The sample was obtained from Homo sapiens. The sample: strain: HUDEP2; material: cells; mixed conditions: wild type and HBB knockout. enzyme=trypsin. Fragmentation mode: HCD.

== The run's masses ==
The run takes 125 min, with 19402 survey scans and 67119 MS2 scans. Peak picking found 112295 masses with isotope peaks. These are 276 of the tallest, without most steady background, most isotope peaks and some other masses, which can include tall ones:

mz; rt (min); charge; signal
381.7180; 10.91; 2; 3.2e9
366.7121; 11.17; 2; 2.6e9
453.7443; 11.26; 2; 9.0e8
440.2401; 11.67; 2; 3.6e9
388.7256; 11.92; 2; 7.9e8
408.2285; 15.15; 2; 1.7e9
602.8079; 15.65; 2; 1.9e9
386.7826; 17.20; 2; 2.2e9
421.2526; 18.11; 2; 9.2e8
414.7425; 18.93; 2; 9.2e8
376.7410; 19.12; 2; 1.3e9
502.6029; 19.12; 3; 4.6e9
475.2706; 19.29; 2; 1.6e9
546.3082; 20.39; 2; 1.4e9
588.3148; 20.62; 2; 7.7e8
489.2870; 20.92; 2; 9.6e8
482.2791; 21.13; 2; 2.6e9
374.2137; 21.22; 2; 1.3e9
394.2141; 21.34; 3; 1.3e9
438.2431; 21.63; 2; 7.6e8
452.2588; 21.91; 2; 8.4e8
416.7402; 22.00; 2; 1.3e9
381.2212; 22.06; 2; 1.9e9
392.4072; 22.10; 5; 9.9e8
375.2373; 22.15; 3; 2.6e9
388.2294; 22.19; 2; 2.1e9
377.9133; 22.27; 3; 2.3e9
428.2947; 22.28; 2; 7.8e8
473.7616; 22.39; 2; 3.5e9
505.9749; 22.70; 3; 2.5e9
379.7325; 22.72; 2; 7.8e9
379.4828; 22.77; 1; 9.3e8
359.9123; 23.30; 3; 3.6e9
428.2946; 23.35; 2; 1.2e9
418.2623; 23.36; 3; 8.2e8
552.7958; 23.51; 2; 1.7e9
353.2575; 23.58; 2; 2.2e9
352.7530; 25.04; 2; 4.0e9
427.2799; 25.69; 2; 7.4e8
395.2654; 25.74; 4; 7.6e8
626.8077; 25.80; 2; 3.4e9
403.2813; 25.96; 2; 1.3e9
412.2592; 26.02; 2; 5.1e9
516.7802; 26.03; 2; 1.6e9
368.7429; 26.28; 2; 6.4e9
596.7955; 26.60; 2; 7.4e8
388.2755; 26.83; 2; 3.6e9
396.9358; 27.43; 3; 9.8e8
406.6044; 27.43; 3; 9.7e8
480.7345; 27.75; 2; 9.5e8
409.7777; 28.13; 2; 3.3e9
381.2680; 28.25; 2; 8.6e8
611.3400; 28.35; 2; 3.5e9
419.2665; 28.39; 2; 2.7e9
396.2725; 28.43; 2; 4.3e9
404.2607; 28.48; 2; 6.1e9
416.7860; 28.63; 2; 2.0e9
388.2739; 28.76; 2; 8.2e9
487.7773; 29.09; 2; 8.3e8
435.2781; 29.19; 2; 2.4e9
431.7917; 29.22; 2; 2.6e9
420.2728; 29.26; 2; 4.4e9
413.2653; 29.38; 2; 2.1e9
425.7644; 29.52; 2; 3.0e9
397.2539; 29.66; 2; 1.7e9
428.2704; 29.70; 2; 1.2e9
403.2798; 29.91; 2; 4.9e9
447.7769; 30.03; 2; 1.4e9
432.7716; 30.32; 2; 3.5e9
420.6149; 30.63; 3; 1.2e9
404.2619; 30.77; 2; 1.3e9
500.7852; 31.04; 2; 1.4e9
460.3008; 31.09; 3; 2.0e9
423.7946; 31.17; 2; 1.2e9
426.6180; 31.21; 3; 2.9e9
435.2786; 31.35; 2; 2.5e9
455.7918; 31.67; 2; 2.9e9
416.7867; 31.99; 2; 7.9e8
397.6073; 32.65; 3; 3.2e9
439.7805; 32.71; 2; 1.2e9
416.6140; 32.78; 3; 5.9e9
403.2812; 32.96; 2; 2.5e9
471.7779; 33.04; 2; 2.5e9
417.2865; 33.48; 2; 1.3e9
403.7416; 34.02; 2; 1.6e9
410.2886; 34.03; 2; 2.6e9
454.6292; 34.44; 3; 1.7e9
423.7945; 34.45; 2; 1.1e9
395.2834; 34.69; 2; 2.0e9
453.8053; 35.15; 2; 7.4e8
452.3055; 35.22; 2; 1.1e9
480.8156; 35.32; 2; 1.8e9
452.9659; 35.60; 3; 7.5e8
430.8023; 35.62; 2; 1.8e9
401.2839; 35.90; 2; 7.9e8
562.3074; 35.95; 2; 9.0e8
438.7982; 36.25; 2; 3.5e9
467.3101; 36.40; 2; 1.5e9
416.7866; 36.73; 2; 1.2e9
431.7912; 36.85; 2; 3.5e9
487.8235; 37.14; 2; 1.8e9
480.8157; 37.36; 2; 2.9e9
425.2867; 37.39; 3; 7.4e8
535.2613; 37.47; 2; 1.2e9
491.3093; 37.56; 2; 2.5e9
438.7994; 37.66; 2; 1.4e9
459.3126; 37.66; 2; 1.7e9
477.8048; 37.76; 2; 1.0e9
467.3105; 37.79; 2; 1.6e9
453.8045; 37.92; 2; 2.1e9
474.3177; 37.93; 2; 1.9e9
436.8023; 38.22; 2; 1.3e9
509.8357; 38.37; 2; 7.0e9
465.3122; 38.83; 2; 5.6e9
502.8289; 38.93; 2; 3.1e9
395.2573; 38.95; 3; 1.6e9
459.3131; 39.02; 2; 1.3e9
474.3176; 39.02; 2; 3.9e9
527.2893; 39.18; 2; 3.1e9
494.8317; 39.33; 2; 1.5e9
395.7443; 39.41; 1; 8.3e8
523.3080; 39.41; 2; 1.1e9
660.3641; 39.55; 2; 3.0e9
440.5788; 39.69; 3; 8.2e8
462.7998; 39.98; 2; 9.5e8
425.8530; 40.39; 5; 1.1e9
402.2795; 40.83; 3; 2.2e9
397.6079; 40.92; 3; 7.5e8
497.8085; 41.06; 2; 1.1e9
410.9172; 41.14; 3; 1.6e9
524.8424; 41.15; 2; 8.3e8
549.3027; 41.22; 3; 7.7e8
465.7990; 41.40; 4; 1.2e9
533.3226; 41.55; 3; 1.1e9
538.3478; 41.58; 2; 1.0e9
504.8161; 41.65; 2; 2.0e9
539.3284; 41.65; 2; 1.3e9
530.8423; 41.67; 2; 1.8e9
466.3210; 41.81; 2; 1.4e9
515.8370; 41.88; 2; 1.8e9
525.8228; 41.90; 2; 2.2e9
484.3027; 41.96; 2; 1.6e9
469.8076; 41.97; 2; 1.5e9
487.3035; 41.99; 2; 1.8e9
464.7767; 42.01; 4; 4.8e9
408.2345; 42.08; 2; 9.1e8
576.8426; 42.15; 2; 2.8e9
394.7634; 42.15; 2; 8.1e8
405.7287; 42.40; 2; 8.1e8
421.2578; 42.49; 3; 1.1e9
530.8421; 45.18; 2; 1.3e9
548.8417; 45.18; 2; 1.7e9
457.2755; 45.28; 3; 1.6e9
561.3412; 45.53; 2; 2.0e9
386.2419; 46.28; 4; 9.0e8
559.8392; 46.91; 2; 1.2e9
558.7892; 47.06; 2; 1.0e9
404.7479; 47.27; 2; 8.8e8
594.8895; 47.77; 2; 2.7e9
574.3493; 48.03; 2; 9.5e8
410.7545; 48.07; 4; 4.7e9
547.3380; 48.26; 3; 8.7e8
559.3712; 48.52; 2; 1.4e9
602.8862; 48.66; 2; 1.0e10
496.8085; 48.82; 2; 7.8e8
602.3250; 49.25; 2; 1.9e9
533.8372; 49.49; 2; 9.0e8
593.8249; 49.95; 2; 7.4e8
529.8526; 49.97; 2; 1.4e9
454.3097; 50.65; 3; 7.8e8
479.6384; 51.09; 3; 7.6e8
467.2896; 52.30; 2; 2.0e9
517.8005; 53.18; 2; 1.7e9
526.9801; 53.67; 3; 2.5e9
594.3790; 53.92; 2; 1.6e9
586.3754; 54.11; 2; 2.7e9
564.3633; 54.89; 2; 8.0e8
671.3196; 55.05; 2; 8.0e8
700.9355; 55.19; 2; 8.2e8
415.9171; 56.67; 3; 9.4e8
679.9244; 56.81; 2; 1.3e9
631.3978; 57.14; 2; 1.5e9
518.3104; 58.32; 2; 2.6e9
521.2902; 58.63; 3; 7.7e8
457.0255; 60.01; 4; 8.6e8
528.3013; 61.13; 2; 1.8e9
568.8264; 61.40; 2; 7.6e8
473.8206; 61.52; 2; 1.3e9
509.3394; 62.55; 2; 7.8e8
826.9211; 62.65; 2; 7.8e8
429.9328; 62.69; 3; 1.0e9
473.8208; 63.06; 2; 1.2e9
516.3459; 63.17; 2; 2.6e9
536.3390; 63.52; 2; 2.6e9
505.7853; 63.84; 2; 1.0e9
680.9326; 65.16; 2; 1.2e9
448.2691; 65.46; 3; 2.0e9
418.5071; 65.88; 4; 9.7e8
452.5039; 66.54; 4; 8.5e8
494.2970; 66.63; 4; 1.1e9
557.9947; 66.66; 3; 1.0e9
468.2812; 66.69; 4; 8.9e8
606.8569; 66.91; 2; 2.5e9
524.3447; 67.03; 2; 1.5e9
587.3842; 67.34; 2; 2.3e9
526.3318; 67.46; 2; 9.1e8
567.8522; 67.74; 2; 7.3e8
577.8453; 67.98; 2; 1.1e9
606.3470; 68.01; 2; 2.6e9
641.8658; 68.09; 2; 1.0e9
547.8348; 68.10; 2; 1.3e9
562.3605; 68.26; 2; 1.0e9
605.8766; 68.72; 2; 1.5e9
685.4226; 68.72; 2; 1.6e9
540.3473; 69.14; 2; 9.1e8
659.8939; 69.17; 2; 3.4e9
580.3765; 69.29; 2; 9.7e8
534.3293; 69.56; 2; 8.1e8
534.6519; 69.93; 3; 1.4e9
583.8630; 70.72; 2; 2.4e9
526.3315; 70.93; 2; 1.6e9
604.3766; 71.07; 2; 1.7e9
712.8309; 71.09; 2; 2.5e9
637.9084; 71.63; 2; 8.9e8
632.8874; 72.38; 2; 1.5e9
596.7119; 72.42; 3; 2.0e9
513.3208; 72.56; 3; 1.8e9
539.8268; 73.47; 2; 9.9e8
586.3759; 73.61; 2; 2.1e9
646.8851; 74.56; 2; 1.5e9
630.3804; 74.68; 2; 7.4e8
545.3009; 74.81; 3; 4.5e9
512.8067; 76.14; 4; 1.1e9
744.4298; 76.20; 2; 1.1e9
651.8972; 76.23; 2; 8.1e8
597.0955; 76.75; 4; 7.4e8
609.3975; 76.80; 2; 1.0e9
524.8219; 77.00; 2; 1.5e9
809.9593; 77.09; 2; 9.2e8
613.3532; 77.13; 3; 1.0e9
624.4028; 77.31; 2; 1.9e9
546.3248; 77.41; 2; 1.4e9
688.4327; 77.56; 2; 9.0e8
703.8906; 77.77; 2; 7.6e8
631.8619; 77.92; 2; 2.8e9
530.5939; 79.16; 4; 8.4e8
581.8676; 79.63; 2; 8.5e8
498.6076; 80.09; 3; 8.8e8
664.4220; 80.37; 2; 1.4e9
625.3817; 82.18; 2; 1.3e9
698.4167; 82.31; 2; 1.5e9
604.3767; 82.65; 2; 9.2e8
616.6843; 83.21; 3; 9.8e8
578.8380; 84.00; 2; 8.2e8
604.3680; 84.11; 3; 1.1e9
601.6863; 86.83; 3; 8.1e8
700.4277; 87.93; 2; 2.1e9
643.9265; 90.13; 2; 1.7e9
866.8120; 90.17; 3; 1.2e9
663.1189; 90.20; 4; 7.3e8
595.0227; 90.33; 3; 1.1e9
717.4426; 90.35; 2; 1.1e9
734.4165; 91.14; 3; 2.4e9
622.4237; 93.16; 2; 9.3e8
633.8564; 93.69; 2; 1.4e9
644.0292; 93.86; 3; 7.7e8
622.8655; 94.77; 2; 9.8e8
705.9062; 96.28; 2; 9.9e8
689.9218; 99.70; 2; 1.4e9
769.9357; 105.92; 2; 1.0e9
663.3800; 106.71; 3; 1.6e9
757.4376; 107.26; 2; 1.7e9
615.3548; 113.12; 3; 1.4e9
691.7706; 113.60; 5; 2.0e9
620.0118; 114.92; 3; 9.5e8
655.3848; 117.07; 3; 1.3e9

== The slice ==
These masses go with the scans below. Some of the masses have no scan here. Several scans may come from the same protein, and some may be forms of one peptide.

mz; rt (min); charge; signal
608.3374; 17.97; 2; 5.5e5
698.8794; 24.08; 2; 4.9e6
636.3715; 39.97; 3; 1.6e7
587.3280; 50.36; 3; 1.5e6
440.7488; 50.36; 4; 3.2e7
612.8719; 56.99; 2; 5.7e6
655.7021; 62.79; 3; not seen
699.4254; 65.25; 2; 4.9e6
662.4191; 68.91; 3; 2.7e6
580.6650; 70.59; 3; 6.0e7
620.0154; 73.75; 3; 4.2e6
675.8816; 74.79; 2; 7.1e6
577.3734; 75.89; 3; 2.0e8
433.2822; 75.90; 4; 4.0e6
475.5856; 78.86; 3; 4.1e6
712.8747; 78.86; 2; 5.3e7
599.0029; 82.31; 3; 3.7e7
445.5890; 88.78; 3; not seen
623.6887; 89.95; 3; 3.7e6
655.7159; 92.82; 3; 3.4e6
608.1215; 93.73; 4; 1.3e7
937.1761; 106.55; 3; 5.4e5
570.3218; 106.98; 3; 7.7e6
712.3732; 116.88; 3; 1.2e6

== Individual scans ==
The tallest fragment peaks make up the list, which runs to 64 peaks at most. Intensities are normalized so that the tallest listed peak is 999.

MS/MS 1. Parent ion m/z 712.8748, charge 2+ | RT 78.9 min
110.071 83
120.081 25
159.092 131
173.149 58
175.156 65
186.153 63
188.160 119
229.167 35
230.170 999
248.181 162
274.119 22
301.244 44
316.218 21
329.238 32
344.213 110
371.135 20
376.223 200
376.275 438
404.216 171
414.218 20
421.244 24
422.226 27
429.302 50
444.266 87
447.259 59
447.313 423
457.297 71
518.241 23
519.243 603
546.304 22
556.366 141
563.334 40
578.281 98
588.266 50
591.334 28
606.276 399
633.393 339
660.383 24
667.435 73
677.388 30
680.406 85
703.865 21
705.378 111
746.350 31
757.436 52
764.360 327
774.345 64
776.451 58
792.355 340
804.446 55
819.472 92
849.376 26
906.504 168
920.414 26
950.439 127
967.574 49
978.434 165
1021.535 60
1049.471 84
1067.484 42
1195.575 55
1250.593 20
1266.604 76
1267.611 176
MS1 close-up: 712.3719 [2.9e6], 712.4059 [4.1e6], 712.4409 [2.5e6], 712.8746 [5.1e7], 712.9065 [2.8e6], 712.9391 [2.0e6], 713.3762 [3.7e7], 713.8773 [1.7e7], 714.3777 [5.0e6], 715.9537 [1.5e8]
Peaks accounted for: 230.170 tag ion, 519.243 b(2), 376.275 y(1), 447.313 y(2), 606.276 b(3), 792.355 b(4), 633.393 y(3), 764.360 a(4), 376.223 a(1), 404.216 b(1), 906.504 y(5), 978.434 b(5), 159.092 immonium W, 950.439 a(5), 578.281 a(3), 819.472 y(4), 1049.471 b(6), 774.345 b(4)-H2O, 1021.535 y(6), 429.302 y(2)-H2O, 588.266 b(3)-H2O, 274.119 internal-SW, 703.865 p-H2O²⁺
Top hit: [+229.1629]-C[+71.0371]DSWWAK[+229.1629]
Confidence: very likely, 90%
Protein: DNA-dependent protein kinase catalytic subunit (PRKDC, P78527)
Further peaks fit a co-eluting peptide: [TMT6plex]-NLPLPPPPPPR (2+, m/z 712.44): 457.297 b(2), 563.334 y(5), 660.383 y(6), 667.435 b(4), 757.436 y(7), 967.574 y(9)

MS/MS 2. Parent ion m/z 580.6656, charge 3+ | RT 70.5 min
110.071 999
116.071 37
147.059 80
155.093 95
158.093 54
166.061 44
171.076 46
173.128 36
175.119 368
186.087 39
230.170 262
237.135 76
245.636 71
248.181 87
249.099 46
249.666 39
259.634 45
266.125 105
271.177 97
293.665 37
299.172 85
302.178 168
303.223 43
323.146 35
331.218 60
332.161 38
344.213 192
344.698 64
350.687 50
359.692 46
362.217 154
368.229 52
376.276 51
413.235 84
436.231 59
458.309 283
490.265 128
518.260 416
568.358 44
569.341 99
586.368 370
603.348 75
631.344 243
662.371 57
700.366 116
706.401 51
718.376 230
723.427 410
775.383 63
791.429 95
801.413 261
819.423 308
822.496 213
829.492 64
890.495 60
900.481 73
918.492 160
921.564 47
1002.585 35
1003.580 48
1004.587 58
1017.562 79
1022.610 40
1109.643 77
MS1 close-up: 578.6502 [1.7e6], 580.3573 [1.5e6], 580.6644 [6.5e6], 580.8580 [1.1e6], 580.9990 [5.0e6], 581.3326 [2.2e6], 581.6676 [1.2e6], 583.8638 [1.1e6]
Peaks accounted for: 110.071 immonium H, 518.260 b(2), 723.427 y(6), 586.368 y(5), 175.119 y(1), 819.423 b(5), 458.309 y(4), 230.170 tag ion, 801.413 b(5)-H2O, 631.344 b(3), 718.376 b(4), 822.496 y(7), 344.213 b(1), 918.492 b(6), 362.217 y(6)²⁺, 490.265 a(2), 700.366 b(4)-H2O, 266.125 internal-HQ, 569.341 y(5)-NH3, 271.177 y(2)-NH3, 791.429 a(5), 299.172 internal-QGL, 1017.562 b(7), 1109.643 y(10), 237.135 internal-VH, 603.348 a(3), 900.481 b(6)-H2O, 890.495 a(6), 436.231 internal-HQGL, 158.093 y(1)-NH3, 706.401 y(6)-NH3, 921.564 y(8), 1022.610 y(9), 186.087 internal-QG, 323.146 internal-HQG
Top hit: [+229.1629]-NC[+71.0371]ISTVVHQGLIR
Confidence: very likely, 90%
Protein: DNA-dependent protein kinase catalytic subunit (PRKDC, P78527)

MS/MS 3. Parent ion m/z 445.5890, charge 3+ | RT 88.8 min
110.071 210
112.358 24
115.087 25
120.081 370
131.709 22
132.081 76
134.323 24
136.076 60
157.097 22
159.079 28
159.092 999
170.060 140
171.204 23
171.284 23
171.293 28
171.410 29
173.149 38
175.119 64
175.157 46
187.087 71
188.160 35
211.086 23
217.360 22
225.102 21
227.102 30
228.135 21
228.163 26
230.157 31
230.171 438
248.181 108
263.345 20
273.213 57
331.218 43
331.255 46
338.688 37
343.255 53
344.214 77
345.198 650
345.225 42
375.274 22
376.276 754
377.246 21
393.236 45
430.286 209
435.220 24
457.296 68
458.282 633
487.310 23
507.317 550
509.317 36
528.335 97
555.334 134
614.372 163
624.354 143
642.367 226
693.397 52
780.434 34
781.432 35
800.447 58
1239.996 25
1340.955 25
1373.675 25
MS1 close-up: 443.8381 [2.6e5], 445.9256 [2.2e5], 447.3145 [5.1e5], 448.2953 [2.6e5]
Peaks accounted for: 159.092 immonium W, 376.276 y(1), 345.198 b(1), 458.282 b(2), 507.317 y(2), 230.171 tag ion, 642.367 b(4), 430.286 a(2), 614.372 a(4), 624.354 b(4)-H2O, 555.334 b(3), 693.397 y(3), 338.688 y(3)-NH3²⁺, 780.434 y(4)
Top hit: [TMT6plex]-DLPSWMK[TMT6plex]
Confidence: near certain, 99%
Protein: DNA-dependent protein kinase catalytic subunit (PRKDC, P78527)

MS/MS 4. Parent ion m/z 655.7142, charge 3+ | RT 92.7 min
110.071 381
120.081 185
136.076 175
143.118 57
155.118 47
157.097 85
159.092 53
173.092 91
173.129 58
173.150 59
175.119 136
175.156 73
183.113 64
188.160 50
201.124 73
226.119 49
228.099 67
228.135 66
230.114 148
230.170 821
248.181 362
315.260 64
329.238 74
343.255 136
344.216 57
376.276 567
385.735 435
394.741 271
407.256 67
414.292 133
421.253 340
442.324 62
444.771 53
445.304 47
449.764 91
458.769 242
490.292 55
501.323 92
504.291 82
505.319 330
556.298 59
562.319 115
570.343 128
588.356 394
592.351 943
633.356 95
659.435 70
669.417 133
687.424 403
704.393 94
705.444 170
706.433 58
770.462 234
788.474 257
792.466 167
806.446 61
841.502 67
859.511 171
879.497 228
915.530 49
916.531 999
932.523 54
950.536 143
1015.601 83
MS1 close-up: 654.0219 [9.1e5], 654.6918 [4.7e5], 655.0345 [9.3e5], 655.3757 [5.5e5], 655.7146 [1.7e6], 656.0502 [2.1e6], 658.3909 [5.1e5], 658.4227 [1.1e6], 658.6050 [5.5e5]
Peaks accounted for: 916.531 b(8), 592.351 y(3), 230.170 tag ion, 376.276 y(1), 687.424 b(5), 588.356 b(4), 505.319 y(2), 788.474 b(6), 770.462 b(6)-H2O, 879.497 y(6), 859.511 b(7), 792.466 y(5), 230.114 internal-TAG, 950.536 y(7), 343.255 b(1), 669.417 b(5)-H2O, 414.292 b(2), 570.343 b(4)-H2O, 501.323 b(3), 173.092 internal-TA, 157.097 internal-GV, 1015.601 b(9), 201.124 internal-VT, 841.502 b(7)-H2O, 228.135 internal-AGV, 315.260 a(1), 183.113 internal-VT-H2O, 173.129 internal-VT-CO, 344.216 y(4)-H2O²⁺, 932.523 y(7)-H2O
Top hit: [TMT6plex]-IASSVTAGVASSLSEK[TMT6plex]
Confidence: near certain, 99%
Protein: Protein NEDD1 (NEDD1, Q8NHV4)

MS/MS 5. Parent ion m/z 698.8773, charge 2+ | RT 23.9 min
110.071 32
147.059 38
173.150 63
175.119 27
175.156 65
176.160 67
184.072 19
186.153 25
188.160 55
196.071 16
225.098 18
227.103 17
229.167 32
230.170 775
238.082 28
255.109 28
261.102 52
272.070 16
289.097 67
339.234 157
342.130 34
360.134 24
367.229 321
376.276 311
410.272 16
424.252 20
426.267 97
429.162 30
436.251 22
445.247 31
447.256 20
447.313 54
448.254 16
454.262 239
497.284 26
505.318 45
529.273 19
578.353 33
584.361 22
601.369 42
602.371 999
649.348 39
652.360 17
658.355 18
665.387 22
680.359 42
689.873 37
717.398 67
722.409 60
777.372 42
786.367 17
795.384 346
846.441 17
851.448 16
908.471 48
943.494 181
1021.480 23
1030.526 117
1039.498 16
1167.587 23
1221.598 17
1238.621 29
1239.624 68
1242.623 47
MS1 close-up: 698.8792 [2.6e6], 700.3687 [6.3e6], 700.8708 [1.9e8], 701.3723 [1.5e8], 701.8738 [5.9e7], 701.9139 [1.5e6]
Peaks accounted for: 602.371 y(3), 230.170 tag ion, 795.384 b(5), 367.229 b(1), 376.276 y(1), 454.262 b(2), 943.494 y(6), 339.234 a(1), 1030.526 y(7), 426.267 a(2), 717.398 y(4), 505.318 y(2), 777.372 b(5)-H2O, 680.359 b(4), 689.873 p-H2O²⁺, 342.130 internal-PED, 110.071 immonium H, 429.162 internal-SPED, 1021.480 b(7), 436.251 b(2)-H2O, 584.361 y(3)-H2O, 846.441 y(5), 652.360 a(4), 227.103 internal-PE
Top hit: [TMT6plex]-HSPEDPEK[TMT6plex]
Confidence: near certain, 99%
Protein: DNA-dependent protein kinase catalytic subunit (PRKDC, P78527)

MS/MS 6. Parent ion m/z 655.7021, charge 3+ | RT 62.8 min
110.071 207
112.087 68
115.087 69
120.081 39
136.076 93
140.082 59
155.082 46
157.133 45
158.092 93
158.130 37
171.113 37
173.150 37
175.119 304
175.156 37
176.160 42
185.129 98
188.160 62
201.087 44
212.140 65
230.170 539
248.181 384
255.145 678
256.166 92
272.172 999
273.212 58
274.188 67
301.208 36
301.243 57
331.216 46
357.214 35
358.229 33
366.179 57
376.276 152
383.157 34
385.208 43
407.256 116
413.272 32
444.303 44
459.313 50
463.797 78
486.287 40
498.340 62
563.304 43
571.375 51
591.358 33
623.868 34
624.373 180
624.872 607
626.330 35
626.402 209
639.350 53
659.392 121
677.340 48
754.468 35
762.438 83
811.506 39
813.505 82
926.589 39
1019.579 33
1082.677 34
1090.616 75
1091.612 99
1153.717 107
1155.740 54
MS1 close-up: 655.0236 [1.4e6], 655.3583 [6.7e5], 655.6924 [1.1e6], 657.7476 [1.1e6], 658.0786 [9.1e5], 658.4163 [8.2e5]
Peaks accounted for: 230.170 tag ion, 175.119 y(1), 110.071 immonium H, 659.392 b(4), 158.092 y(1)-NH3, 112.087 immonium R-NH3, 331.216 b(1), 444.303 b(2), 754.468 b(5)-H2O
Top hit: [TMT6plex]-TITNLQQQIQQHQR
Confidence: very likely, 90%
Protein: Trinucleotide repeat-containing gene 6C protein (TNRC6C, Q9HCJ0)

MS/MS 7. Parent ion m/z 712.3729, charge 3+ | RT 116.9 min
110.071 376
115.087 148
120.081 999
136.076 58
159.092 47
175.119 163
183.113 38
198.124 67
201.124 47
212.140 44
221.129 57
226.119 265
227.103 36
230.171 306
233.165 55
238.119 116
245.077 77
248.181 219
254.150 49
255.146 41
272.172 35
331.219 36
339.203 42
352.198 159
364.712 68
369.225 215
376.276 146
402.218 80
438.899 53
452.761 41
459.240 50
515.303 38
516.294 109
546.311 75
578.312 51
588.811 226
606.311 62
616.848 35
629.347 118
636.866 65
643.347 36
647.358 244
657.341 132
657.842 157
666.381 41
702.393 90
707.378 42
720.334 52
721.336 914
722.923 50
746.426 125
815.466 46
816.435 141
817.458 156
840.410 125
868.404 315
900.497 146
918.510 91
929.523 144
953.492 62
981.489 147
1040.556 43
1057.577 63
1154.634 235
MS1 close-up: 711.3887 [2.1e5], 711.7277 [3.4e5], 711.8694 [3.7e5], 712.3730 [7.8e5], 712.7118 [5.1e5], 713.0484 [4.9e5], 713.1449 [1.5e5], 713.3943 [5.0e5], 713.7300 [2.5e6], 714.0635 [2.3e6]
Peaks accounted for: 120.081 immonium F, 721.336 b(5), 868.404 b(6), 230.171 tag ion, 226.119 internal-PQ, 1154.634 y(10), 369.225 y(3), 175.119 y(1), 352.198 y(3)-NH3, 981.489 b(7), 929.523 y(8), 816.435 y(7), 840.410 a(6), 516.294 y(4), 702.393 y(6), 402.218 b(2), 198.124 internal-PQ-CO, 1057.577 y(9), 953.492 a(7), 606.311 b(4), 578.312 a(4), 459.240 b(3), 1040.556 y(9)-NH3, 339.203 internal-LPQ, 255.146 y(2)-NH3, 272.172 y(2)
Top hit: [TMT6plex]-GDGFDFLPQLNSVFPPR
Confidence: very likely, 90%
Protein: Protein NEDD1 (NEDD1, Q8NHV4)

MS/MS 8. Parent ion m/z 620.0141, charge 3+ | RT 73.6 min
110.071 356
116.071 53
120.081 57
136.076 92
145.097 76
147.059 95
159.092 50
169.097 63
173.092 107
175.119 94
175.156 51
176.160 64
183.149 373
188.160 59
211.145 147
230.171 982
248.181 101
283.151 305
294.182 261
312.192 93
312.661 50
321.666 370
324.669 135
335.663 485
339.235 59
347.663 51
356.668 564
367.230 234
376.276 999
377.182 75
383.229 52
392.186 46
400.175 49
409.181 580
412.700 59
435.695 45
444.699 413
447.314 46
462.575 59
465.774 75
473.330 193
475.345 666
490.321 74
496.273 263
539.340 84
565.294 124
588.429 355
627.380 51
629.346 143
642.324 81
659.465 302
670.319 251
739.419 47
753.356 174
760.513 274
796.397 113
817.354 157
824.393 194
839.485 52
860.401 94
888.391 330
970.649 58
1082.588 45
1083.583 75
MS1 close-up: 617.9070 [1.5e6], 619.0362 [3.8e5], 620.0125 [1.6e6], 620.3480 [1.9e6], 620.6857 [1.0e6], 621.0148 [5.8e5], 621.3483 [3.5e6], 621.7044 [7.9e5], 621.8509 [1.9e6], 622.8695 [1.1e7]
Peaks accounted for: 376.276 y(1), 230.171 tag ion, 475.345 y(2), 409.181 b(4)²⁺, 335.663 b(3)²⁺, 444.699 b(5)²⁺, 183.149 internal-PL-CO, 110.071 immonium H, 588.429 y(3), 888.391 b(5), 659.465 y(4), 760.513 y(5), 496.273 b(2), 294.182 internal-PLT-H2O, 670.319 b(3), 367.230 b(1), 824.393 b(5)-CH4SO, 753.356 b(4)-CH4SO, 817.354 b(4), 211.145 internal-PL, 173.092 internal-TA, 860.401 a(5), 312.192 internal-PLT, 642.324 a(3), 145.097 internal-TA-CO, 169.097 internal-AP, 339.235 a(1), 970.649 y(7), 383.229 internal-APLT, 400.175 b(4)-H2O²⁺, 435.695 b(5)-H2O²⁺
Top hit: [+229.1629]-HEC[+71.0371]M[+15.9949]APLTALVK[+229.1629]
Confidence: very likely, 90%
Protein: DNA-dependent protein kinase catalytic subunit (PRKDC, P78527)

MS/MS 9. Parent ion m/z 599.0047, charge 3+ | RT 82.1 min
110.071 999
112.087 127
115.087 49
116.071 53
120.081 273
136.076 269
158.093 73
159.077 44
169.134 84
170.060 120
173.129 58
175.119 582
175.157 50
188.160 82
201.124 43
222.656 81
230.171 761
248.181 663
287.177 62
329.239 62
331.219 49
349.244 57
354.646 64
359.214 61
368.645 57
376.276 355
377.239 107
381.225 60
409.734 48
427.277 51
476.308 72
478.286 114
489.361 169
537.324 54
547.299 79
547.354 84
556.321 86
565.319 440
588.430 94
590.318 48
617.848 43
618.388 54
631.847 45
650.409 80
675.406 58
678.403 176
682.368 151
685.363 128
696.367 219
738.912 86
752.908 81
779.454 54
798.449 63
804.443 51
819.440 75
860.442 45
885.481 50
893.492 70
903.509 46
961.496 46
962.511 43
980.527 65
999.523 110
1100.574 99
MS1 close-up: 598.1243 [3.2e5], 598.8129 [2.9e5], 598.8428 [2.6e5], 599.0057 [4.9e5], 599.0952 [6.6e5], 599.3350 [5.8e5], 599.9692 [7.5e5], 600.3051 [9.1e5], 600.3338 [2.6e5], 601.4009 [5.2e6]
Peaks accounted for: 230.171 tag ion, 175.119 y(1), 565.319 b(3), 120.081 immonium F, 678.403 b(4), 685.363 y(5)-NH3, 112.087 immonium R-NH3, 478.286 b(2), 999.523 y(9)-NH3, 377.239 b(1), 1100.574 y(10)-NH3, 556.321 y(4)-NH3, 222.656 y(3)²⁺, 650.409 a(4), 158.093 y(1)-NH3, 893.492 b(7), 980.527 b(8), 798.449 y(6)-NH3, 287.177 y(4)²⁺, 349.244 a(1), 779.454 b(5), 537.324 a(3), 427.277 y(3)-NH3, 885.481 y(7)-NH3, 331.219 y(2), 962.511 b(8)-H2O
Top hit: [TMT6plex]-FTSLTGGSLEELRR
Confidence: near certain, 99%
Protein: DNA-dependent protein kinase catalytic subunit (PRKDC, P78527)

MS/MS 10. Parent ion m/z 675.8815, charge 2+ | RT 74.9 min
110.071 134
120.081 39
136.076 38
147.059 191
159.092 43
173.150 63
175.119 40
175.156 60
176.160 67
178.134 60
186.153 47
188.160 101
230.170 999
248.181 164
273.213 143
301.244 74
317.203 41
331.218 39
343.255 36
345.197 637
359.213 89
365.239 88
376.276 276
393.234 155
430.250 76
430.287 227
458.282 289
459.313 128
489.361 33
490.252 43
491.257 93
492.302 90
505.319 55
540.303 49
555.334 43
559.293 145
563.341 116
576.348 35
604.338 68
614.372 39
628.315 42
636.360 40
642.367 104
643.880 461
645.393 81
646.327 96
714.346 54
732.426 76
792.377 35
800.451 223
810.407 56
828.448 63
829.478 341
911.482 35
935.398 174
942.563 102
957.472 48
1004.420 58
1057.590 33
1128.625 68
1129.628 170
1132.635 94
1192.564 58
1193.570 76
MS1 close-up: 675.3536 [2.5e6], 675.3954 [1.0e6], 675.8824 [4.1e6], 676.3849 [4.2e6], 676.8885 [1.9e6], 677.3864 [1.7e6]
Relative to scan 3, this peptide measures about 16.00 Da heavier. Shared peaks include that scan's b(1), b(2), b(3), b(4) and y(1).
Peaks accounted for: 230.170 tag ion, 345.197 b(1), 643.880 p-CH4SO²⁺, 829.478 y(5)-CH4SO, 458.282 b(2), 376.276 y(1), 430.287 a(2), 800.451 a(5), 459.313 y(2)-CH4SO, 642.367 b(4), 942.563 y(6)-CH4SO, 645.393 y(3)-CH4SO, 732.426 y(4)-CH4SO, 828.448 b(5), 957.472 b(6)-H2O, 159.092 immonium W, 555.334 b(3), 317.203 a(1), 614.372 a(4), 911.482 b(6)-CH4SO
Top hit: [TMT6plex]-DLPSWM[Oxidation]K[TMT6plex]
Confidence: near certain, 99%
Protein: DNA-dependent protein kinase catalytic subunit (PRKDC, P78527)

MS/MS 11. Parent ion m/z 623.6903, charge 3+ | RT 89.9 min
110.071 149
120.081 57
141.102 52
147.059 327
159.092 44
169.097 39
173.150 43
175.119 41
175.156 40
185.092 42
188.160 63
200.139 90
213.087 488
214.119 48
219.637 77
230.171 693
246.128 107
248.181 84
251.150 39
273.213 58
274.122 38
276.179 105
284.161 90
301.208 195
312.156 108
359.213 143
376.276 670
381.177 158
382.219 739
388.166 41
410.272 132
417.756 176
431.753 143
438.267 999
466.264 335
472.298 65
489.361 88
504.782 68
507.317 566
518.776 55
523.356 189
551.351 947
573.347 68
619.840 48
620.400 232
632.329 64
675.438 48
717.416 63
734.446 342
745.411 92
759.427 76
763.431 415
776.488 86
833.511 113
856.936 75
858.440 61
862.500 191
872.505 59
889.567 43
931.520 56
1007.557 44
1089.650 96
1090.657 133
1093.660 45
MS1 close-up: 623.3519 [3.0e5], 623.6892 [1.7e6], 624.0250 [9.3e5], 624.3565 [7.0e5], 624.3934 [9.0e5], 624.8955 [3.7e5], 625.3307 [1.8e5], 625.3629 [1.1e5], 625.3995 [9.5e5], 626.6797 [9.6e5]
Peaks accounted for: 438.267 b(2), 551.351 b(3), 382.219 b(5)²⁺, 230.171 tag ion, 376.276 y(1), 507.317 y(2), 213.087 internal-PD, 763.431 b(5), 734.446 y(4), 620.400 y(3), 301.208 b(1), 862.500 b(6), 523.356 a(3), 110.071 immonium H, 359.213 y(4)-NH3²⁺, 431.753 b(6)²⁺, 410.272 a(2), 833.511 y(5), 312.156 internal-PDV, 246.128 internal-VC[+71.0371]-CO, 276.179 b(3)²⁺, 219.637 b(2)²⁺, 717.416 y(4)-NH3, 273.213 a(1), 518.776 b(7)²⁺, 214.119 internal-VN, 1007.557 y(6), 185.092 internal-PD-CO, 388.166 internal-C[+71.0371]VN, 251.150 internal-HL, 274.122 internal-VC[+71.0371]
Top hit: [+229.1629]-AHLPDVC[+71.0371]VNLMK[+229.1629]
Confidence: very likely, 90%
Protein: DNA-dependent protein kinase catalytic subunit (PRKDC, P78527)

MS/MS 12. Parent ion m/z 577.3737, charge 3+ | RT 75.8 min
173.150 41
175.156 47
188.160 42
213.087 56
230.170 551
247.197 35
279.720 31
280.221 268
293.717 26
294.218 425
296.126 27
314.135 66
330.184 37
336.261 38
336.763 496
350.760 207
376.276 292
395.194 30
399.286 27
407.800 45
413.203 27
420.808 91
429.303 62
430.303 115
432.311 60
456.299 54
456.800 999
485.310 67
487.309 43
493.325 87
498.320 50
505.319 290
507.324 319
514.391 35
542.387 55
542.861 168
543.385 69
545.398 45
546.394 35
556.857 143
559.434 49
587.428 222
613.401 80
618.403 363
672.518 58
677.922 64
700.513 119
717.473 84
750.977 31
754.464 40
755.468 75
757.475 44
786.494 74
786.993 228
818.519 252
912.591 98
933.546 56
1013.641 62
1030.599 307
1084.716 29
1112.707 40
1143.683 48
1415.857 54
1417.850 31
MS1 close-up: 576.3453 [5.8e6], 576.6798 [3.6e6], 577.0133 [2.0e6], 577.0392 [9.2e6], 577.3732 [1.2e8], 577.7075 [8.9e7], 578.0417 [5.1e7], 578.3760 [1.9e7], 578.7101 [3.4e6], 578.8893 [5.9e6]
Peaks accounted for: 456.800 b(4)²⁺, 230.170 tag ion, 294.218 b(1)²⁺, 618.403 y(3), 507.324 b(5)²⁺, 1030.599 y(7), 376.276 y(1), 505.319 y(2), 818.519 y(5), 587.428 b(1), 350.760 b(2)²⁺, 556.857 b(6)²⁺, 700.513 b(2), 912.591 b(4), 717.473 y(4), 613.401 b(7)²⁺, 314.135 internal-PDT, 677.922 b(8)²⁺, 1013.641 b(5), 672.518 a(2), 213.087 internal-PD, 933.546 y(6), 498.320 b(5)-H2O²⁺, 559.434 a(1), 1143.683 y(8), 487.309 y(2)-H2O, 1112.707 b(6), 1084.716 a(6), 399.286 b(3)²⁺, 413.203 internal-PDTV, 296.126 internal-PDT-H2O
Top hit: [TMT6plex]-K[TMT6plex]IPDTVLEK[TMT6plex]
Confidence: near certain, 99%
Protein: DNA-dependent protein kinase catalytic subunit (PRKDC, P78527)

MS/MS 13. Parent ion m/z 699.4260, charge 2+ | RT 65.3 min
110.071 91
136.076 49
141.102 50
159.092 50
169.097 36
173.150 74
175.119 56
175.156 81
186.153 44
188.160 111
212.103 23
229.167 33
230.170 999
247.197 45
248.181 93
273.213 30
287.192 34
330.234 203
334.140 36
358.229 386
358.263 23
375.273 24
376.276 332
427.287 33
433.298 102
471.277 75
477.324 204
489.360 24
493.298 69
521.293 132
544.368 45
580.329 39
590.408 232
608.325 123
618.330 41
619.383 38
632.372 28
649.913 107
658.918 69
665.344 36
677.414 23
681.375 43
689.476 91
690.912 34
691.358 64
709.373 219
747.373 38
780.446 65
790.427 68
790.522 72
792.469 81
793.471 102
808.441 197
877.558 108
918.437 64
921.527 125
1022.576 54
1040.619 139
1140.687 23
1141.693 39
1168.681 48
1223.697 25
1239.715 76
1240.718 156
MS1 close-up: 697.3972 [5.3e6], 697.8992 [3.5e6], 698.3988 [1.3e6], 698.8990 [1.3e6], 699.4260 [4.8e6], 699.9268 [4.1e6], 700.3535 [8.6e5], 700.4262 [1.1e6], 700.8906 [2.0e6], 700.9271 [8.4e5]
Peaks accounted for: 230.170 tag ion, 358.229 b(1), 376.276 y(1), 590.408 y(3), 709.373 b(4), 477.324 y(2), 330.234 a(1), 808.441 b(5), 1040.619 y(7), 521.293 b(2), 921.527 b(6), 608.325 b(3), 877.558 y(6), 689.476 y(4), 790.522 y(5), 493.298 a(2), 790.427 b(5)-H2O, 780.446 a(5), 691.358 b(4)-H2O, 1022.576 b(7), 136.076 immonium Y, 681.375 a(4), 580.329 a(3), 690.912 p-NH3²⁺, 358.263 y(1)-H2O
Top hit: [TMT6plex]-QYSTVLTK[TMT6plex]
Confidence: near certain, 99%
Protein: Protein NEDD1 (NEDD1, Q8NHV4)

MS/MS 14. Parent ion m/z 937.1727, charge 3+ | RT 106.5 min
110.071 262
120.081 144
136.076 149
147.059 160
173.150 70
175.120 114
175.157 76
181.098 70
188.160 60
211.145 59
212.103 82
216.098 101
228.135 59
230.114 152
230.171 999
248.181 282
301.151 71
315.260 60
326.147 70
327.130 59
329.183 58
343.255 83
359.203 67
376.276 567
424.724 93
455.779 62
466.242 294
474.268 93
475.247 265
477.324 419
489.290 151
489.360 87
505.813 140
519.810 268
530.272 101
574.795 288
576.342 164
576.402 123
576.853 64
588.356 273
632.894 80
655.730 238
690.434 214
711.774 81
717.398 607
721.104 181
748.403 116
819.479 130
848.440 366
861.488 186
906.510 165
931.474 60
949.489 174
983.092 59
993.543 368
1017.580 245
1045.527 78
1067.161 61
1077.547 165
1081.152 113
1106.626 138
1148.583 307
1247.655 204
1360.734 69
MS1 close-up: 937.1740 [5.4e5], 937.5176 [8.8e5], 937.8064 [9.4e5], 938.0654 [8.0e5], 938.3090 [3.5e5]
Peaks accounted for: 230.171 tag ion, 717.398 b(5), 376.276 y(1), 477.324 y(2), 993.543 y(7), 848.440 b(6), 1148.583 b(9), 588.356 b(4), 690.434 y(4), 1247.655 b(10), 949.489 b(7), 906.510 y(6), 1077.547 b(8), 230.114 internal-TQ, 489.290 b(3), 1106.626 y(8), 819.479 y(5), 216.098 internal-NT, 212.103 internal-TQ-H2O, 301.151 internal-TQA, 1360.734 b(11), 931.474 b(7)-H2O, 228.135 internal-LN, 329.183 internal-LNT
Top hit: [TMT6plex]-TSAVEMTQAVLNTQLSSENVTK[TMT6plex]
Confidence: near certain, 99%
Protein: Retroelement silencing factor 1 (RESF1, Q9HCM1)

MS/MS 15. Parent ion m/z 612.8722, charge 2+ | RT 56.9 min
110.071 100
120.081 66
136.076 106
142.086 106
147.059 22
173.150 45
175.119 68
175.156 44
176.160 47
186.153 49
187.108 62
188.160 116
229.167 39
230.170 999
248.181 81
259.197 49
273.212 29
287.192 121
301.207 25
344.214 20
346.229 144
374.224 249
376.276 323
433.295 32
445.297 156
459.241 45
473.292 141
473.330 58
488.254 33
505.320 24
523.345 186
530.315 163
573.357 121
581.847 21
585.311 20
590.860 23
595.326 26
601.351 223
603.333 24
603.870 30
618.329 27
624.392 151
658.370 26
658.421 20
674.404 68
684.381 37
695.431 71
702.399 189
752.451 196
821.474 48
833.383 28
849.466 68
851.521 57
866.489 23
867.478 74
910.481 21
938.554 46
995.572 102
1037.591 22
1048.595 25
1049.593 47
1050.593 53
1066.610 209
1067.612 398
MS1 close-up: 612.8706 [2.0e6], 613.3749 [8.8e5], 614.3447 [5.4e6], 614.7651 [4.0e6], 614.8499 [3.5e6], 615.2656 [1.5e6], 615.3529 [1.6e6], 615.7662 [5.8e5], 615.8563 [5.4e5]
Peaks accounted for: 230.170 tag ion, 376.276 y(1), 374.224 b(2), 601.351 b(5), 752.451 y(5), 702.399 b(6), 523.345 y(2), 530.315 b(4), 445.297 a(3), 624.392 y(3), 346.229 a(2), 473.292 b(3), 573.357 a(5), 287.192 b(1), 695.431 y(4), 674.404 a(6), 849.466 b(7), 120.081 immonium F, 187.108 internal-SV, 851.521 y(6), 259.197 a(1), 821.474 a(7), 938.554 y(7), 603.870 p-H2O²⁺
Top hit: [TMT6plex]-GSVGATFK[TMT6plex]
Confidence: near certain, 99%
Protein: Retroelement silencing factor 1 (RESF1, Q9HCM1)

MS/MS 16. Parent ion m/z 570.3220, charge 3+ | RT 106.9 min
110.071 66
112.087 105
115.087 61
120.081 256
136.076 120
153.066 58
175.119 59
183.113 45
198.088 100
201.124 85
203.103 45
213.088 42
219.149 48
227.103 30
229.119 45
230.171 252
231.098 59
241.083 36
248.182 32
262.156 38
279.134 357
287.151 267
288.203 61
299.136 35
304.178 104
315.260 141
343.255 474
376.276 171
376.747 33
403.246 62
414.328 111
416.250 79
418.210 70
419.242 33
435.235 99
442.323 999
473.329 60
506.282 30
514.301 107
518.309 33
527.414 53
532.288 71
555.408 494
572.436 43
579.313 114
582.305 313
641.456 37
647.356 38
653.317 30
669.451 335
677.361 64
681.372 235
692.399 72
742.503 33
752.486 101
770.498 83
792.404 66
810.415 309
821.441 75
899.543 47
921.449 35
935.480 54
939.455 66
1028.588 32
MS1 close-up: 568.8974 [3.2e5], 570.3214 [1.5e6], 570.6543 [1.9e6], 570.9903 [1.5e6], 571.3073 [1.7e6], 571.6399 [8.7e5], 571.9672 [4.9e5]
Peaks accounted for: 442.323 b(2), 555.408 b(3), 343.255 b(1), 279.134 y(2), 669.451 b(4), 582.305 y(4), 810.415 y(6), 120.081 immonium F, 230.171 tag ion, 681.372 y(5), 315.260 a(1), 136.076 immonium Y, 414.328 a(2), 112.087 immonium R-NH3, 304.178 internal-FR, 752.486 b(5)-H2O, 435.235 y(3), 201.124 internal-EV-CO, 770.498 b(5), 532.288 internal-EVFR, 418.210 y(3)-NH3, 939.455 y(7), 792.404 y(6)-H2O, 403.246 internal-VFR, 231.098 internal-TE, 527.414 a(3), 899.543 b(6), 203.103 internal-TE-CO, 229.119 internal-EV, 213.088 internal-TE-H2O, 641.456 a(4), 921.449 y(7)-H2O, 742.503 a(5), 1028.588 b(7)
Top hit: [TMT6plex]-LVINTEEVFRPY
Confidence: near certain, 99%
Protein: DNA-dependent protein kinase catalytic subunit (PRKDC, P78527)

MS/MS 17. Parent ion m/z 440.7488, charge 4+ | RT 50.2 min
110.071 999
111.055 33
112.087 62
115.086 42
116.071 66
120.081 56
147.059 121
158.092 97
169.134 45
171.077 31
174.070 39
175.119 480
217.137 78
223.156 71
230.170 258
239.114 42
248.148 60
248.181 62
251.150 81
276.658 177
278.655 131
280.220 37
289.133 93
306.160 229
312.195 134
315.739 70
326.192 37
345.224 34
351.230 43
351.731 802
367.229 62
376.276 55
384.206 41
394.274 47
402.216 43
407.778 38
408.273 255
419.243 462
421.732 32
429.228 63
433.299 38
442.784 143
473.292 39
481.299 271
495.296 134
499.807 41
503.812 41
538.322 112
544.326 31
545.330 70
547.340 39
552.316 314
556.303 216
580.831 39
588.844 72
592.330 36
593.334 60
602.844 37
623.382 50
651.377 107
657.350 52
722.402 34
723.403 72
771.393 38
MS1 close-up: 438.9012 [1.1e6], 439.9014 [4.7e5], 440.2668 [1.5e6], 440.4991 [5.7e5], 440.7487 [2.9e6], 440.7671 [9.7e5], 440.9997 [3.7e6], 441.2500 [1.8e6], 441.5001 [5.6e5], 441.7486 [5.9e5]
Peaks accounted for: 110.071 immonium H, 351.731 b(2)²⁺, 175.119 y(1), 419.243 y(3), 552.316 b(5)²⁺, 230.170 tag ion, 408.273 b(3)²⁺, 306.160 y(2), 556.303 y(4), 495.296 b(4)²⁺, 278.655 y(4)²⁺, 158.092 y(1)-NH3, 289.133 y(2)-NH3, 251.150 internal-HL, 223.156 internal-HL-CO, 112.087 immonium R-NH3, 657.350 y(5), 402.216 y(3)-NH3, 239.114 internal-TH, 771.393 y(6), 602.844 b(6)²⁺
Top hit: [+229.1629]-K[+229.1629]DLC[+71.0371]NTHLMR
Confidence: very likely, 90%
Protein: DNA-dependent protein kinase catalytic subunit (PRKDC, P78527)

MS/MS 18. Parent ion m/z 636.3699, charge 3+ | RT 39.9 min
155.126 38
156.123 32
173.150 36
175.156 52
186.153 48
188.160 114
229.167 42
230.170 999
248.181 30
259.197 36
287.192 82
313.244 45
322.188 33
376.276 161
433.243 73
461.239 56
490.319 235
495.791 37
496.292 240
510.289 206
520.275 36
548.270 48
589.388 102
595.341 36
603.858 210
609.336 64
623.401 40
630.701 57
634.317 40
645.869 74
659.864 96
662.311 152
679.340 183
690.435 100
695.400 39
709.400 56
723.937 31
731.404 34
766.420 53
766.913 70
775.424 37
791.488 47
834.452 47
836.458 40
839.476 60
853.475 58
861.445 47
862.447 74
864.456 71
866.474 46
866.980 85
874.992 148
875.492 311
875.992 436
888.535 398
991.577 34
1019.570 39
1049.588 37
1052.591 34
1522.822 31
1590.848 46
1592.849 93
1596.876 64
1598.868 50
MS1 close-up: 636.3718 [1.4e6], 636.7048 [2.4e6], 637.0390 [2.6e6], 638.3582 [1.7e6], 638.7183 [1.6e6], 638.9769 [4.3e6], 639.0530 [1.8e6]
Peaks accounted for: 230.170 tag ion, 888.535 y(6), 490.319 y(2), 510.289 b(5)²⁺, 376.276 y(1), 662.311 b(4), 589.388 y(3), 690.435 y(4), 659.864 b(8)²⁺, 287.192 b(1), 433.243 a(2), 609.336 b(7)²⁺, 630.701 p-NH3³⁺, 709.400 b(9)²⁺, 461.239 b(2), 766.420 b(10)²⁺, 548.270 b(3), 791.488 y(5), 623.401 y(7)²⁺, 634.317 a(4), 1019.570 b(5), 259.197 a(1), 520.275 a(3), 991.577 a(5), 723.937 y(9)²⁺
Top hit: [+229.1629]-GC[+71.0371]SNK[+229.1629]PTTVNK[+229.1629]
Confidence: very likely, 90%
Protein: Protein NEDD1 (NEDD1, Q8NHV4)

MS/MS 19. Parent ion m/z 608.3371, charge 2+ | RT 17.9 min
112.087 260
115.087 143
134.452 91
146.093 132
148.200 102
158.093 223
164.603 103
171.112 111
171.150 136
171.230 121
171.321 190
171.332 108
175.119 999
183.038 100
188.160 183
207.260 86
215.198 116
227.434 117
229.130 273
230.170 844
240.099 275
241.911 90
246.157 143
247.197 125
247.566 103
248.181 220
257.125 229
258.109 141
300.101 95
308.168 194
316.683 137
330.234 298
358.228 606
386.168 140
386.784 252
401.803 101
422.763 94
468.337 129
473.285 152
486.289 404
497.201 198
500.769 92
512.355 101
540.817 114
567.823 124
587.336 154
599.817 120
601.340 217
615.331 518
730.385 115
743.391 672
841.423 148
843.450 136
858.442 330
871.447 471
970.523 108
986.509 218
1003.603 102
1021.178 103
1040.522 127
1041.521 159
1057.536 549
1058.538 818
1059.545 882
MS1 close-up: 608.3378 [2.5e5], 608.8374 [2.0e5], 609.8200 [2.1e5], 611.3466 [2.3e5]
Peaks accounted for: 175.119 y(1), 230.170 tag ion, 743.391 b(4), 358.228 b(1), 615.331 b(3), 871.447 b(5), 486.289 b(2), 858.442 y(7), 330.234 a(1), 229.130 y(2)-NH3, 112.087 immonium R-NH3, 158.093 y(1)-NH3, 601.340 y(5), 587.336 a(3), 473.285 y(4), 841.423 y(7)-NH3, 246.157 y(2), 386.168 internal-QEQ, 843.450 a(5), 599.817 p-NH3²⁺, 730.385 y(6), 970.523 b(6)
Top hit: [TMT6plex]-QQEQQVAR
Confidence: near certain, 99%
Protein: Trinucleotide repeat-containing gene 6C protein (TNRC6C, Q9HCJ0)

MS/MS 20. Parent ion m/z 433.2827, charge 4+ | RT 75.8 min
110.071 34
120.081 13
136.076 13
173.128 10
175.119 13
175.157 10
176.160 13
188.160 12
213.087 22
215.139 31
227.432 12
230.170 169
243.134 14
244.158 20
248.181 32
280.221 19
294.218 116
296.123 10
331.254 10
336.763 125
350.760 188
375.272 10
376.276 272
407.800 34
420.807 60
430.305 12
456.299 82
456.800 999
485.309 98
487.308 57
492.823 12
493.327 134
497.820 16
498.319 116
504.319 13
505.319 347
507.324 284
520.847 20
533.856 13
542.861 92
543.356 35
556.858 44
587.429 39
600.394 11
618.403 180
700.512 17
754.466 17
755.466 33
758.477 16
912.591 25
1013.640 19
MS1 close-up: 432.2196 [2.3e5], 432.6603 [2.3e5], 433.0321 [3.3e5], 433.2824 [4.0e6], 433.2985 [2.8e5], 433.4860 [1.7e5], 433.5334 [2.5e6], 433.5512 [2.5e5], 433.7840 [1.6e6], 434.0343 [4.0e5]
Same neutral mass as scan 12, at another charge and at about the same time. Shared peaks include that scan's b(4), b(4)²⁺, b(5), b(5)²⁺, b(6)²⁺, y(1), y(2) and y(3).
Peaks accounted for: 456.800 b(4)²⁺, 505.319 y(2), 507.324 b(5)²⁺, 376.276 y(1), 350.760 b(2)²⁺, 618.403 y(3), 230.170 tag ion, 498.319 b(5)-H2O²⁺, 294.218 b(1)²⁺, 487.308 y(2)-H2O, 556.858 b(6)²⁺, 587.429 b(1), 215.139 internal-LE-CO, 912.591 b(4), 213.087 internal-PD, 244.158 y(2)-H2O²⁺, 1013.640 b(5), 700.512 b(2), 243.134 internal-LE, 600.394 y(3)-H2O
Top hit: [TMT6plex]-K[TMT6plex]IPDTVLEK[TMT6plex]
Confidence: near certain, 99%
Protein: DNA-dependent protein kinase catalytic subunit (PRKDC, P78527)

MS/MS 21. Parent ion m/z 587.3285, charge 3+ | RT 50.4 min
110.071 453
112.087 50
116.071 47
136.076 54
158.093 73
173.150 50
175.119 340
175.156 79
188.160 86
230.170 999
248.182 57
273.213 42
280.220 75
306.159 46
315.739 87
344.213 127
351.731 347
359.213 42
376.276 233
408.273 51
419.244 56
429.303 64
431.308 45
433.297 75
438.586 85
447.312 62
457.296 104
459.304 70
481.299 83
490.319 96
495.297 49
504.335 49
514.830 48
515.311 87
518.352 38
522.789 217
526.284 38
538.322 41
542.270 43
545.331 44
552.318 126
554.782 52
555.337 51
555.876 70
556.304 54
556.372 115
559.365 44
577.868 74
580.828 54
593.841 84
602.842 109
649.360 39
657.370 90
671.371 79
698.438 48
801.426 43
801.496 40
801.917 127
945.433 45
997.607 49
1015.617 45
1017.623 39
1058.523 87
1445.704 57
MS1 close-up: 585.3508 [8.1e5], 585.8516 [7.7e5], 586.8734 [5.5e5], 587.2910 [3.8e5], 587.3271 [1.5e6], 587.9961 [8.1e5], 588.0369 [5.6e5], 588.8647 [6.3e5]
Same neutral mass as scan 17, at another charge and at about the same time. Recurring here: scan 17's b(3)²⁺, b(4)²⁺, b(5)²⁺, b(6)²⁺, y(1), y(2), y(3) and y(4).
Peaks accounted for: 230.170 tag ion, 110.071 immonium H, 351.731 b(2)²⁺, 175.119 y(1), 552.318 b(5)²⁺, 602.842 b(6)²⁺, 1058.523 y(8), 593.841 b(6)-H2O²⁺, 671.371 b(7)²⁺, 158.093 y(1)-NH3, 419.244 y(3), 556.304 y(4), 408.273 b(3)²⁺, 112.087 immonium R-NH3, 495.297 b(4)²⁺, 306.159 y(2), 945.433 y(7)
Top hit: [+229.1629]-K[+229.1629]DLC[+71.0371]NTHLMR
Confidence: very likely, 90%
Protein: DNA-dependent protein kinase catalytic subunit (PRKDC, P78527)

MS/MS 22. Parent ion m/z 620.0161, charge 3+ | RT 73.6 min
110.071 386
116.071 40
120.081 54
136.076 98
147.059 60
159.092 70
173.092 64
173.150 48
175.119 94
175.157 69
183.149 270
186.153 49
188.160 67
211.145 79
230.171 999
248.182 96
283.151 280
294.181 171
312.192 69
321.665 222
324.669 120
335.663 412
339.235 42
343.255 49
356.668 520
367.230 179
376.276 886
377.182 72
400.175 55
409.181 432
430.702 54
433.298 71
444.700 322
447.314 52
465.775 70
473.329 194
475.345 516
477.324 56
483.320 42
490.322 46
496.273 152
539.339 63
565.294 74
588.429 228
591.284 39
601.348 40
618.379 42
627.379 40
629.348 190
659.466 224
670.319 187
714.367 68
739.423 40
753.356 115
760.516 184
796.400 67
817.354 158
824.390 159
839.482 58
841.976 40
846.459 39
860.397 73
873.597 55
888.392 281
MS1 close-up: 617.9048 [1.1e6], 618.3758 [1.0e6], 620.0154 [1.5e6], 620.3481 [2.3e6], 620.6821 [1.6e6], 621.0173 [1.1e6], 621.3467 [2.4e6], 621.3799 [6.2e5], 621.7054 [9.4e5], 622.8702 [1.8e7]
The same precursor as scan 8 and at about the same time. Shared peaks include scan 8's b(4)²⁺, b(5), b(5)²⁺, y(1), y(2), y(3), y(4) and y(5).
Peaks accounted for: 230.171 tag ion, 376.276 y(1), 475.345 y(2), 409.181 b(4)²⁺, 335.663 b(3)²⁺, 110.071 immonium H, 444.700 b(5)²⁺, 888.392 b(5), 183.149 internal-PL-CO, 588.429 y(3), 659.466 y(4), 670.319 b(3), 760.516 y(5), 367.230 b(1), 294.181 internal-PLT-H2O, 824.390 b(5)-CH4SO, 817.354 b(4), 496.273 b(2), 753.356 b(4)-CH4SO, 211.145 internal-PL, 860.397 a(5), 312.192 internal-PLT, 173.092 internal-TA, 873.597 y(6), 400.175 b(4)-H2O²⁺, 339.235 a(1), 591.284 b(8)-H2O²⁺
Top hit: [+229.1629]-HEC[+71.0371]M[+15.9949]APLTALVK[+229.1629]
Confidence: very likely, 90%
Protein: DNA-dependent protein kinase catalytic subunit (PRKDC, P78527)

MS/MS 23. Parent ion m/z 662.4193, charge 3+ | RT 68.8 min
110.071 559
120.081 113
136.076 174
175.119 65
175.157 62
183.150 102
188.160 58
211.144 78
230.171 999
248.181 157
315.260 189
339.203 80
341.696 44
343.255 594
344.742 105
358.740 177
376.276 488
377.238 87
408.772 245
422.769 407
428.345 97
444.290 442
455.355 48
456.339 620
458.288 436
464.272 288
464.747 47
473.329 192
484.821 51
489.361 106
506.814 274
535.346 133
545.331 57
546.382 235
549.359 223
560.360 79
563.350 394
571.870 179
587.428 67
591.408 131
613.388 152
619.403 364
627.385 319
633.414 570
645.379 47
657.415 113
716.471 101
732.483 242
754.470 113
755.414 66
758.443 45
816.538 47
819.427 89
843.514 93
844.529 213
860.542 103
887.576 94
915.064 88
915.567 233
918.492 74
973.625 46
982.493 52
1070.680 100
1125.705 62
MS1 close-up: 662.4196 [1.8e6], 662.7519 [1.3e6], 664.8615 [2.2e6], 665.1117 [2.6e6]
Peaks accounted for: 230.171 tag ion, 633.414 y(4), 376.276 y(1), 458.288 b(4)²⁺, 422.769 b(3)²⁺, 563.350 b(6)²⁺, 627.385 b(7)²⁺, 506.814 b(5)²⁺, 732.483 y(5), 546.382 y(3), 915.567 b(4), 844.529 b(3), 358.740 b(2)²⁺, 489.361 y(2), 860.542 y(6), 716.471 b(2), 1070.680 y(8), 887.576 a(4), 843.514 y(6)-NH3, 339.203 internal-PLQ, 587.428 b(1), 1125.705 b(6), 816.538 a(3), 973.625 y(7)
Top hit: [TMT6plex]-K[TMT6plex]EQAPLQVSGIK[TMT6plex]
Confidence: near certain, 99%
Protein: Retroelement silencing factor 1 (RESF1, Q9HCM1)

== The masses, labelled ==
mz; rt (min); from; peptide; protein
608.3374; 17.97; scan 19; [TMT6plex]-QQEQQVAR; TNRC6C
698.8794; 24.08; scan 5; [TMT6plex]-HSPEDPEK[TMT6plex]; PRKDC
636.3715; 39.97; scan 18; [+229.1629]-GC[+71.0371]SNK[+229.1629]PTTVNK[+229.1629]; NEDD1
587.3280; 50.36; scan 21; [+229.1629]-K[+229.1629]DLC[+71.0371]NTHLMR; PRKDC
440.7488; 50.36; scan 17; [+229.1629]-K[+229.1629]DLC[+71.0371]NTHLMR; PRKDC
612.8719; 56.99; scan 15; [TMT6plex]-GSVGATFK[TMT6plex]; RESF1
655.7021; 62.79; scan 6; [TMT6plex]-TITNLQQQIQQHQR; TNRC6C
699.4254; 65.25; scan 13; [TMT6plex]-QYSTVLTK[TMT6plex]; NEDD1
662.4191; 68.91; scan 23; [TMT6plex]-K[TMT6plex]EQAPLQVSGIK[TMT6plex]; RESF1
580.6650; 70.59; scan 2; [+229.1629]-NC[+71.0371]ISTVVHQGLIR; PRKDC
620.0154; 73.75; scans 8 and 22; [+229.1629]-HEC[+71.0371]M[+15.9949]APLTALVK[+229.1629]; PRKDC
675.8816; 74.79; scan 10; [TMT6plex]-DLPSWM[Oxidation]K[TMT6plex]; PRKDC
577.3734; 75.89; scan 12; [TMT6plex]-K[TMT6plex]IPDTVLEK[TMT6plex]; PRKDC
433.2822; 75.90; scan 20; [TMT6plex]-K[TMT6plex]IPDTVLEK[TMT6plex]; PRKDC
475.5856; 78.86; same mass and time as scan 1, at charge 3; [+229.1629]-C[+71.0371]DSWWAK[+229.1629]; PRKDC
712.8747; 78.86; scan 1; [+229.1629]-C[+71.0371]DSWWAK[+229.1629]; PRKDC
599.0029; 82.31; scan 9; [TMT6plex]-FTSLTGGSLEELRR; PRKDC
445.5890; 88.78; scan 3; [TMT6plex]-DLPSWMK[TMT6plex]; PRKDC
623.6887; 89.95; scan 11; [+229.1629]-AHLPDVC[+71.0371]VNLMK[+229.1629]; PRKDC
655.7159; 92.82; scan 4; [TMT6plex]-IASSVTAGVASSLSEK[TMT6plex]; NEDD1
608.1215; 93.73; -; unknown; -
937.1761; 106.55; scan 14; [TMT6plex]-TSAVEMTQAVLNTQLSSENVTK[TMT6plex]; RESF1
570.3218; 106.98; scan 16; [TMT6plex]-LVINTEEVFRPY; PRKDC
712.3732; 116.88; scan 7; [TMT6plex]-GDGFDFLPQLNSVFPPR; NEDD1

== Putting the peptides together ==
- Scans 1, 2, 3, 5, 8, 9, 10, 11, 12, 16, 17, 20, 21 and 22: 10 peptides of DNA-dependent protein kinase catalytic subunit (PRKDC, P78527). These scans cover residues 165-173, 477-489, 693-700, 1361-1370, 1393-1404, 1629-1635, 1699-1712, 2091-2102, 2121-2127 and 2149-2160 of its 4128 residues.
- Scans 4, 7, 13 and 18: 4 peptides of Protein NEDD1 (NEDD1, Q8NHV4). These scans cover residues 300-307, 313-323, 430-446 and 555-570 of its 660 residues.
- Scans 6 and 19: 2 peptides of Trinucleotide repeat-containing gene 6C protein (TNRC6C, Q9HCJ0). These scans cover residues 1390-1411 of its 1936 residues.
- Scans 14, 15 and 23: 3 peptides of Retroelement silencing factor 1 (RESF1, Q9HCM1). These scans cover residues 529-550, 1399-1406 and 1661-1672 of its 1747 residues.